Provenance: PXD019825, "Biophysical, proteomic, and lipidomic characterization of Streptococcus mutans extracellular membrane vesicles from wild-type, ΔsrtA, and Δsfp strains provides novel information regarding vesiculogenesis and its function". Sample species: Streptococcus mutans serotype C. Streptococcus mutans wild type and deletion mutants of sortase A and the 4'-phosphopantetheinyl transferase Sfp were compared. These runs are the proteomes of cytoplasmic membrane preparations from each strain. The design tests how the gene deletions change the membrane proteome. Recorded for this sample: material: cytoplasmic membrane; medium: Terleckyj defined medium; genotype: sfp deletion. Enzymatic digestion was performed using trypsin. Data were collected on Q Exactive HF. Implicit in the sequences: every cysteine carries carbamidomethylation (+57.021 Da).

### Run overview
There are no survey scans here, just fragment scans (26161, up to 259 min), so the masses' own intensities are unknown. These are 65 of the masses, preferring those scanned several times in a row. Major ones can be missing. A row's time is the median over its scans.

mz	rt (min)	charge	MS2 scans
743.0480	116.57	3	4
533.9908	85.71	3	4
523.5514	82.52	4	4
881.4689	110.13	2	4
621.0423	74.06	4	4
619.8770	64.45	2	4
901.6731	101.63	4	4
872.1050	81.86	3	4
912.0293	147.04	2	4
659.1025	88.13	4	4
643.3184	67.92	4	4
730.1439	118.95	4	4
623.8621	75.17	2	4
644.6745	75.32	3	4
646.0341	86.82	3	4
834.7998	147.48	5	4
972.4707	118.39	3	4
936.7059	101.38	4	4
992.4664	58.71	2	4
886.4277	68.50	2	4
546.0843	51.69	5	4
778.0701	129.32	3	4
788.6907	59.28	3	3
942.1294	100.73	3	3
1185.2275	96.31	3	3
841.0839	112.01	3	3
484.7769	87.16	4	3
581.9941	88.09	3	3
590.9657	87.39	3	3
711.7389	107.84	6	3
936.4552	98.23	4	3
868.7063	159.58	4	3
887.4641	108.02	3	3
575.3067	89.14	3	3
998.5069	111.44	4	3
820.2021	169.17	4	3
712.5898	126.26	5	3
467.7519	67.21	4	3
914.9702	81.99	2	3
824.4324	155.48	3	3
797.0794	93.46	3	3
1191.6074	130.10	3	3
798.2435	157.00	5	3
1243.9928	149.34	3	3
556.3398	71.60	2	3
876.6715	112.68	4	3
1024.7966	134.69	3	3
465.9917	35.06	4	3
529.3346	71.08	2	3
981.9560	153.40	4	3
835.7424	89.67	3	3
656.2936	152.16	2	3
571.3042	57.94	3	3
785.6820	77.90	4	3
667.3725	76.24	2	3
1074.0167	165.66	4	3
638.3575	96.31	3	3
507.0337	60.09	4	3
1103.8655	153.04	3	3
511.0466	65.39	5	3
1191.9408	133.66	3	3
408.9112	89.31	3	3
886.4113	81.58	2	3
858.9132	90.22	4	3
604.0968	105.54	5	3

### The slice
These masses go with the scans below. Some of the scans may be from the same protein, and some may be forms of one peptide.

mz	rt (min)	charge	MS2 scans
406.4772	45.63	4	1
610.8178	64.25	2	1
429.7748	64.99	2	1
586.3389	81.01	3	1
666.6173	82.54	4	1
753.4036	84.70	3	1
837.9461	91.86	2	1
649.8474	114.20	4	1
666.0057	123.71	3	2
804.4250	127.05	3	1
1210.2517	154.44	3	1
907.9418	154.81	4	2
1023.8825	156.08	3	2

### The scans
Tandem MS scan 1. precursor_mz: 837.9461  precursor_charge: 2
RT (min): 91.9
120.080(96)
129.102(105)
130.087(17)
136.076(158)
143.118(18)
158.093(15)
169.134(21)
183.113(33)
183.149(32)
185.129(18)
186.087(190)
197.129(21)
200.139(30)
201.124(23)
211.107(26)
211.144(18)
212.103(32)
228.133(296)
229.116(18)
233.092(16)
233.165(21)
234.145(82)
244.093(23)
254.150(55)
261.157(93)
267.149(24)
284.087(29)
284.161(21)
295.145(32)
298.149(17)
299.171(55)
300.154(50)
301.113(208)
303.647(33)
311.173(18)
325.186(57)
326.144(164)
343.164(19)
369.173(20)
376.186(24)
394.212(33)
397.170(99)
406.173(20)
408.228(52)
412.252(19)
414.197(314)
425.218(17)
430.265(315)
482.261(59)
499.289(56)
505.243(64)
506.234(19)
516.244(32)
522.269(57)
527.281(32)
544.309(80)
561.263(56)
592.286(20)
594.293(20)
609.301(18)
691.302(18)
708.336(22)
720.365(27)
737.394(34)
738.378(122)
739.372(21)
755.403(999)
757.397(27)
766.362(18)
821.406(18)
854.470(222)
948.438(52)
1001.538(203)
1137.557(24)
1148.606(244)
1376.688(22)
Peaks accounted for: 234.15 y2+ +SK | 430.27 y4+ +PV | 544.31 y5+ +N | 755.40 y7+ +PN | 854.47 y8+ +V | 1001.54 y9+ +F | 1148.61 y10+ +F | 228.13 b2+ +IN | 299.17 b3+ +A | 414.20 b4+ +D | 527.28 b5+ +I | 129.10 y1-H2O+ | 130.09 y1-NH3+ | 412.25 y4-H2O+ | 737.39 y7-H2O+ | 738.38 y7-NH3+ | 211.11 b2-NH3+ | 397.17 b4-NH3+ | 200.14 a2+ | 499.29 a5+ | 158.09 int. NA-CO | 169.13 int. VP-CO | 186.09 int. NA | 197.13 int. VP | 201.12 int. DI-CO | 212.10 int. PN | 229.12 int. DI | 233.17 int. IF-CO | 261.16 int. IF | 267.15 int. FF-CO | 284.16 int. PVS | 295.15 int. FF | 300.15 int. ADI | 301.11 int. NAD | 311.17 int. VPN | 326.14 int. PNN | 376.19 int. DIF | 394.21 int. FFV | 408.23 int. IFF | 522.27 int. PNNPV | 609.30 int. PNNPVS | 120.08 F immonium
Potential peptides:
  INADIFFVPNNPVSK (99%)
Source protein: PDZ domain-containing protein (IGS65_005330, A0AAX1K0X9)

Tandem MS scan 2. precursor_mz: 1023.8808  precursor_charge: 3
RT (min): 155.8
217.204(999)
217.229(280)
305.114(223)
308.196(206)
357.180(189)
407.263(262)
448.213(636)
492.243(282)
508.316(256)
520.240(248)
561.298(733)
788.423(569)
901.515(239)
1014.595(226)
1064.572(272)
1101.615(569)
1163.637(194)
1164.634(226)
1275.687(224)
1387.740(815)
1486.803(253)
Peaks accounted for: 448.21 y4+ | 561.30 y5+ +I | 788.42 y7+ +NI | 901.52 y8+ +L | 1014.60 y9+ +L | 1101.62 y10+ +S | 1387.74 y13+ +GTQ | 1486.80 y14+ +V | 1275.69 y24++ | 357.18 b4+ | 520.24 b5+ +Y | 492.24 a5+ | 308.20 int. PPL | 407.26 int. PPLV
Potential peptides:
  ADLGYPPLVTPLSQMVGTQSLLNIISGER (90%)
Source protein: Oxaloacetate decarboxylase subunit alpha (IGS65_003125, A0AAX1K426)

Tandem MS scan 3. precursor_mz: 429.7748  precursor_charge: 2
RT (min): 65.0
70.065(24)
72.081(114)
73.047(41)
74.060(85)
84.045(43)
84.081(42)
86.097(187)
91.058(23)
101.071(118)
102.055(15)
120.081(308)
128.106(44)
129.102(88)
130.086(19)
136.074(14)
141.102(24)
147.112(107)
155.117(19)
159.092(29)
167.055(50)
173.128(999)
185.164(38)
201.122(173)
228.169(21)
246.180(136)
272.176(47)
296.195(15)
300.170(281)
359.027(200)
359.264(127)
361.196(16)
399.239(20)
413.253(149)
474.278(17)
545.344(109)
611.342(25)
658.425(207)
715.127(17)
Peaks accounted for: 147.11 y1+ +K | 246.18 y2+ +V | 359.26 y3+ +L | 545.34 y4+ +W | 658.43 y5+ +I | 201.12 b2+ +TV | 129.10 y1-H2O+ | 130.09 y1-NH3+ | 228.17 y2-H2O+ | 296.20 b3-H2O+ | 74.06 a1+ | 173.13 a2+ | 272.18 int. IW-CO | 300.17 int. IW | 399.24 int. VIW | 413.25 int. IWL | 72.08 V immonium | 84.08 K-NH3 immonium | 86.10 L/I immonium | 159.09 W immonium
Potential peptides:
  TVIWLVK (99%)
Source protein: DUF3592 domain-containing protein (IGS65_003265, A0AAX1K490)

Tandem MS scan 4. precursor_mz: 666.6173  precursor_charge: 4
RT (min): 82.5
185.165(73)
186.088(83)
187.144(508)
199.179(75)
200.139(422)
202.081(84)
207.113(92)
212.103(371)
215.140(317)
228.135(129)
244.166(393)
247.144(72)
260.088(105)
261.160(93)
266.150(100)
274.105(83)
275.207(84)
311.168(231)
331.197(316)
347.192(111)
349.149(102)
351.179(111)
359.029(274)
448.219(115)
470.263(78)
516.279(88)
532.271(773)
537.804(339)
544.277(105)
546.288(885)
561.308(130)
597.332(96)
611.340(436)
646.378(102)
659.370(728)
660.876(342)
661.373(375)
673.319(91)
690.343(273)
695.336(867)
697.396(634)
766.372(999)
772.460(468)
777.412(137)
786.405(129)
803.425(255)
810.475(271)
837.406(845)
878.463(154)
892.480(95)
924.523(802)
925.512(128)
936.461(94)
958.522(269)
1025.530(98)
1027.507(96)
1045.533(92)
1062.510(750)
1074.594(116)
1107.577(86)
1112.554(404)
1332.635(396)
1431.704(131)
Peaks accounted for: 244.17 y2+ +PK | 331.20 y3+ +S | 546.29 y5+ +SQ | 659.37 y6+ +L | 772.46 y7+ +L | 958.52 y9+ +GE | 1045.53 y10+ +S | 351.18 b3+ +VNH | 1074.59 b10+ | 537.80 b10++ | 611.34 b11++ +F | 660.88 b12++ +V | 274.11 int. SGE | 516.28 int. PSALF | 661.37 b12++ 13C
Potential peptides:
  VNHLKNPSALFVIANSGELLSQSPK (90%)
Source protein: ABC transporter, periplasmic ferrichrome-binding protein (SMU_998, Q8DUD7)

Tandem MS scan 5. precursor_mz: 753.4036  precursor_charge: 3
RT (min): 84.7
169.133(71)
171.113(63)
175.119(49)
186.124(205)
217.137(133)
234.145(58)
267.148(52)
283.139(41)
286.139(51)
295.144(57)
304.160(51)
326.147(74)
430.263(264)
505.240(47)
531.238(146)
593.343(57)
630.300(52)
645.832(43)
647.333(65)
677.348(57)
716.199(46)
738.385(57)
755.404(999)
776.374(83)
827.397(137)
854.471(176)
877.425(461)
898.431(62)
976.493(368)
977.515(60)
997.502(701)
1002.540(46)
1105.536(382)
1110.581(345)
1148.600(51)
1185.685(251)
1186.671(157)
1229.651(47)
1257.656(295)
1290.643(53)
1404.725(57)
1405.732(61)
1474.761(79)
Relative to scan 1, the neutral mass is about 583.31 Da heavier. The peaks in common include scan 1's y2+, y4+, y7+, y8+ and y10+. Shifted by that mass: scan 1's b4+ to 997.50 (b10+ here), b5+ to 1110.58 (b11+ here).
Peaks accounted for: 234.15 y2+ +SK | 430.26 y4+ +PV | 755.40 y7+ +PNN | 854.47 y8+ +V | 1148.60 y10+ +FF | 171.11 b2+ +VA | 997.50 b10+ | 1110.58 b11+ +I | 1257.66 b12+ +F | 1404.73 b13+ +F | 738.39 y7-NH3+ | 267.15 int. FF-CO | 295.14 int. FF | 326.15 int. PNN | 1405.73 b13+ 13C
Potential peptides:
  VAAADRINADIFFVPNNPVSK (90%)
Source protein: PDZ domain-containing protein (IGS65_005330, A0AAX1K0X9)

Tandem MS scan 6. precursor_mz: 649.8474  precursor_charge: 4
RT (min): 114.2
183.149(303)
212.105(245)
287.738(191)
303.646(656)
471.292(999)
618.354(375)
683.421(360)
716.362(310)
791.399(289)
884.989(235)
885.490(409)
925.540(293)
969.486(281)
Peaks accounted for: 471.29 y4+ | 618.35 y5+ +F | 969.49 y8+ +TSY
Potential peptides:
  GKKTDEELQPLFAAVTSYFPNIK (60%)
Source protein: DUF3592 domain-containing protein (IGS65_003265, A0AAX1K490), if the peptide is right

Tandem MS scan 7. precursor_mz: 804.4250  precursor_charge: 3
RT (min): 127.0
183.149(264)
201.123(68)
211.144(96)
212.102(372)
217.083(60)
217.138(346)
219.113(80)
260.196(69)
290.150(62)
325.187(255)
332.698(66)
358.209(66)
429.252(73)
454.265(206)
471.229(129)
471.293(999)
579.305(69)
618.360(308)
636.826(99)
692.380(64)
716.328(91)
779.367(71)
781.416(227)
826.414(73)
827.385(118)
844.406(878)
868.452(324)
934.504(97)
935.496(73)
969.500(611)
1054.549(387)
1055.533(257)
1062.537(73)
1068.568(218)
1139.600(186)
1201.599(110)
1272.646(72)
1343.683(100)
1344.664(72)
Peaks accounted for: 260.20 y2+ +IK | 471.29 y4+ +PN | 618.36 y5+ +F | 781.42 y6+ +Y | 868.45 y7+ +S | 969.50 y8+ +T | 1068.57 y9+ +V | 1139.60 y10+ +A | 844.41 b7+ | 471.23 b8++ +P | 1054.55 b9+ +L | 1201.60 b10+ +F | 1272.65 b11+ +A | 636.83 b11++ | 1343.68 b12+ +A | 454.27 y4-NH3+ | 827.39 b7-NH3+ | 183.15 int. PL-CO | 201.12 int. VT | 211.14 int. PL | 212.10 int. PN | 217.08 int. TD | 219.11 int. FA | 290.15 int. FAA | 325.19 int. PNI | 358.21 int. PLF
Potential peptides:
  KTDEELQPLFAAVTSYFPNIK (99%)
Source protein: DUF3592 domain-containing protein (IGS65_003265, A0AAX1K490)

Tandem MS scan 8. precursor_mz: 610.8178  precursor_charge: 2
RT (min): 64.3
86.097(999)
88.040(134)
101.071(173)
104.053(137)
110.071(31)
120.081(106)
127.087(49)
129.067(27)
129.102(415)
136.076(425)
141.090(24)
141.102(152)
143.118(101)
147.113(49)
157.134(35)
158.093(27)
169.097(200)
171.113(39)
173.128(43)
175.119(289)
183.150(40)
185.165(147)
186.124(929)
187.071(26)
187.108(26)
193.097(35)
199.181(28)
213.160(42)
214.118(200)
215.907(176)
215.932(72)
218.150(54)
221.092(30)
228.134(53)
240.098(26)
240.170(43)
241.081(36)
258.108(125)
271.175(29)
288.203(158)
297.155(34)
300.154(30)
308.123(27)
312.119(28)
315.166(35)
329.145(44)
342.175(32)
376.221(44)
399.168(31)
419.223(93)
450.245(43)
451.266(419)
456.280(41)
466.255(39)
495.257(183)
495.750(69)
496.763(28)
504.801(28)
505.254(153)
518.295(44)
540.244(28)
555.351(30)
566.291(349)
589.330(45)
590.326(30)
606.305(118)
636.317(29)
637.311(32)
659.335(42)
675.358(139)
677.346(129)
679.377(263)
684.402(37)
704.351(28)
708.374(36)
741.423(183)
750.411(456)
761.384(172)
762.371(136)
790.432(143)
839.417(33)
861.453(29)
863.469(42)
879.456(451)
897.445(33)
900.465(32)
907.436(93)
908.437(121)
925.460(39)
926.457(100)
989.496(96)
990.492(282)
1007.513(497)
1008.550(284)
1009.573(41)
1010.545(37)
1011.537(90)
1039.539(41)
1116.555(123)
Peaks accounted for: 175.12 y1+ +R | 288.20 y2+ +L | 451.27 y3+ +Y | 566.29 y4+ +D | 679.38 y5+ +I | 750.41 y6+ +A | 879.46 y7+ +E | 1007.51 y8+ +Q | 214.12 b2+ +NV | 342.18 b3+ +Q | 158.09 y1-NH3+ | 271.18 y2-NH3+ | 861.45 y7-H2O+ | 989.50 y8-H2O+ | 990.49 y8-NH3+ | 495.26 y8-H2O++ | 495.75 y8-NH3++ | 186.12 a2+ | 228.13 int. VQ | 240.10 int. QE-H2O | 258.11 int. QE | 300.15 int. AID | 329.15 int. QEA | 86.10 L/I immonium | 88.04 D immonium | 101.07 Q immonium | 136.08 Y immonium
Potential peptides:
  NVQEAIDYLR (99%)
Source protein: PDZ domain-containing protein (IGS65_005330, A0AAX1K0X9)
Another precursor seems to contribute: RFSNIGYSILATEGTAK (3+, m/z 609.99): 147.11 y1+ | 218.15 y2+ | 376.22 y4+ | 505.25 b4+ | 606.31 y6+ | 675.36 b6+ | 677.35 y7+ | 790.43 y8+

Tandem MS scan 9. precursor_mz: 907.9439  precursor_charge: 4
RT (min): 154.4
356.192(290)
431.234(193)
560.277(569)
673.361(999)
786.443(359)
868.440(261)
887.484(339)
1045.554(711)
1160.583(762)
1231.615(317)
Peaks accounted for: 431.23 y4+ | 560.28 y5+ +E | 673.36 y6+ +I | 786.44 y7+ +I | 887.48 y8+ +T | 1045.55 y10+ +GT | 1160.58 y11+ +D | 1231.62 y12+ +A | 356.19 b4+
Potential peptides:
  GANIYMDFPSVGATQNLMMAATLADGTTIIENAAR (90%)
Source protein: UDP-N-acetylglucosamine 1-carboxyvinyltransferase 1 (murA1, Q8DT57)

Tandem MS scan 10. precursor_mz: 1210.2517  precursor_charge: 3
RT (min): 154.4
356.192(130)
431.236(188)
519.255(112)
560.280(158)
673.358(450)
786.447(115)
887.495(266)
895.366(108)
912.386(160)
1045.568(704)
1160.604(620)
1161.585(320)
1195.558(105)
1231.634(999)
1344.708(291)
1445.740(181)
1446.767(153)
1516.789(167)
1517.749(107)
Same neutral mass as scan 9, at another charge and at about the same time. Shared peaks include scan 9's y4+, y5+, y6+, y7+, y8+, y10+, y11+ and y12+.
Peaks accounted for: 431.24 y4+ | 560.28 y5+ +E | 673.36 y6+ +I | 786.45 y7+ +I | 887.50 y8+ +T | 1045.57 y10+ +GT | 1160.60 y11+ +D | 1231.63 y12+ +A | 1344.71 y13+ +L | 1445.74 y14+ +T | 1516.79 y15+ +A | 356.19 b4+ | 519.26 b5+ +Y | 912.39 b8+ +MDF | 1195.56 b11+ +PSV | 895.37 b8-NH3+
Potential peptides:
  GANIYMDFPSVGATQNLMMAATLADGTTIIENAAR (90%)
Source protein: UDP-N-acetylglucosamine 1-carboxyvinyltransferase 1 (murA1, Q8DT57)

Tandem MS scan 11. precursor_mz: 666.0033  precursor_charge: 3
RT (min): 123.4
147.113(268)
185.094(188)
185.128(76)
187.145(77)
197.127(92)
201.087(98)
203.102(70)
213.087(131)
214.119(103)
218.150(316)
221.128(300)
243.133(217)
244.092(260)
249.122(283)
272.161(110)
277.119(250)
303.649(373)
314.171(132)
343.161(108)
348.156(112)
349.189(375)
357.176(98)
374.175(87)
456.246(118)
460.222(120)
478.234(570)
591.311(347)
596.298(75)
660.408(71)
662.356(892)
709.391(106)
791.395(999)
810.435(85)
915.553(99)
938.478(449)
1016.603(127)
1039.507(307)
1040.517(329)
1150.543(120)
Peaks accounted for: nothing assigned
Potential peptides: no peptide assigned

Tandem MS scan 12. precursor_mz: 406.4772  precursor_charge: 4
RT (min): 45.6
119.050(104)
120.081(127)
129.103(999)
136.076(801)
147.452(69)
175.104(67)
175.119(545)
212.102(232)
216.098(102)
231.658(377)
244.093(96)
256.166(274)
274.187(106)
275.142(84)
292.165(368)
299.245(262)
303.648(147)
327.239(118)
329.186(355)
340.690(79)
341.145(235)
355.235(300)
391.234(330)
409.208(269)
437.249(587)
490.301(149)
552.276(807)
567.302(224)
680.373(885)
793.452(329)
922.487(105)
Peaks accounted for: 175.12 y1+ +R | 274.19 y2+ +V | 437.25 y3+ +Y | 552.28 y4+ +D | 680.37 y5+ +K | 340.69 y5++ | 793.45 y6+ +I | 922.49 y7+ +E | 567.30 y9++ +PN | 292.17 b2+ +YK | 391.23 b3+ +V | 490.30 b4+ +V | 275.14 b2-NH3+ | 212.10 int. PN | 216.10 int. NE-CO | 244.09 int. NE | 327.24 int. KVV | 341.15 int. PNE | 136.08 Y immonium
Potential peptides:
  YKVVPNEIKDYVR (99%)
Source protein: Oxaloacetate decarboxylase subunit alpha (IGS65_003125, A0AAX1K426)

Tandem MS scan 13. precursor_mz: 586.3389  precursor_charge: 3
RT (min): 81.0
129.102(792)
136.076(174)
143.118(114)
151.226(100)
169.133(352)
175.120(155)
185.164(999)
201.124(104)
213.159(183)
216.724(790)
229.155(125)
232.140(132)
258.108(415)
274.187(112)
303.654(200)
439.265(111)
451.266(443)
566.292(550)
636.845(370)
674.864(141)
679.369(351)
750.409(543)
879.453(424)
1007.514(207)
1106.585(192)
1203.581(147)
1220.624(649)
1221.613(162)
Relative to scan 8, this peptide measures about 536.37 Da heavier. Recurring here: that scan's y1+, y3+, y4+, y5+, y6+, y7+ and y8+.
Peaks accounted for: 175.12 y1+ +R | 451.27 y3+ +YL | 566.29 y4+ +D | 679.37 y5+ +I | 750.41 y6+ +A | 879.45 y7+ +E | 1007.51 y8+ +Q | 1106.59 y9+ +V | 1220.62 y10+ +N | 674.86 y11++ +K | 213.16 b2+ +IV | 185.16 a2+ | 258.11 int. QE | 439.27 int. PVKN | 136.08 Y immonium
Potential peptides:
  IVPVKNVQEAIDYLR (99%)
Source protein: PDZ domain-containing protein (IGS65_005330, A0AAX1K0X9)

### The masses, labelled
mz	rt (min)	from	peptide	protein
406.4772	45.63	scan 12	YKVVPNEIKDYVR	Oxaloacetate decarboxylase subunit alpha (A0AAX1K426)
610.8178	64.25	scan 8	NVQEAIDYLR	PDZ domain-containing protein (A0AAX1K0X9)
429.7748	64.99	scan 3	TVIWLVK	DUF3592 domain-containing protein (A0AAX1K490)
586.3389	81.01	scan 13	IVPVKNVQEAIDYLR	PDZ domain-containing protein (A0AAX1K0X9)
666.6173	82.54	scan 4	VNHLKNPSALFVIANSGELLSQSPK	ABC transporter, periplasmic ferrichrome-binding protein (Q8DUD7)
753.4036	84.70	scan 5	VAAADRINADIFFVPNNPVSK	PDZ domain-containing protein (A0AAX1K0X9)
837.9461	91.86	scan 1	INADIFFVPNNPVSK	PDZ domain-containing protein (A0AAX1K0X9)
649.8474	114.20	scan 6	GKKTDEELQPLFAAVTSYFPNIK (uncertain)	DUF3592 domain-containing protein (A0AAX1K490), if the peptide is right
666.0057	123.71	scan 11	unknown	-
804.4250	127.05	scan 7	KTDEELQPLFAAVTSYFPNIK	DUF3592 domain-containing protein (A0AAX1K490)
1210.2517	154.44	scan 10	GANIYMDFPSVGATQNLMMAATLADGTTIIENAAR	murA1
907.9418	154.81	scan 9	GANIYMDFPSVGATQNLMMAATLADGTTIIENAAR	murA1
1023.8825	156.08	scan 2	ADLGYPPLVTPLSQMVGTQSLLNIISGER	Oxaloacetate decarboxylase subunit alpha (A0AAX1K426)

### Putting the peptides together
- Scans 1, 5, 8 and 13: 4 peptides of PDZ domain-containing protein (IGS65_005330, A0AAX1K0X9). These scans cover residues 281-301 and 330-344 of its 346 residues.
- Scans 2 and 12: 2 peptides of Oxaloacetate decarboxylase subunit alpha (IGS65_003125, A0AAX1K426). These scans cover residues 332-373 of its 463 residues.
- Scans 3 and 7: 2 peptides of DUF3592 domain-containing protein (IGS65_003265, A0AAX1K490). These scans cover residues 75-81 and 294-314 of its 321 residues. Scan 6 may belong here too.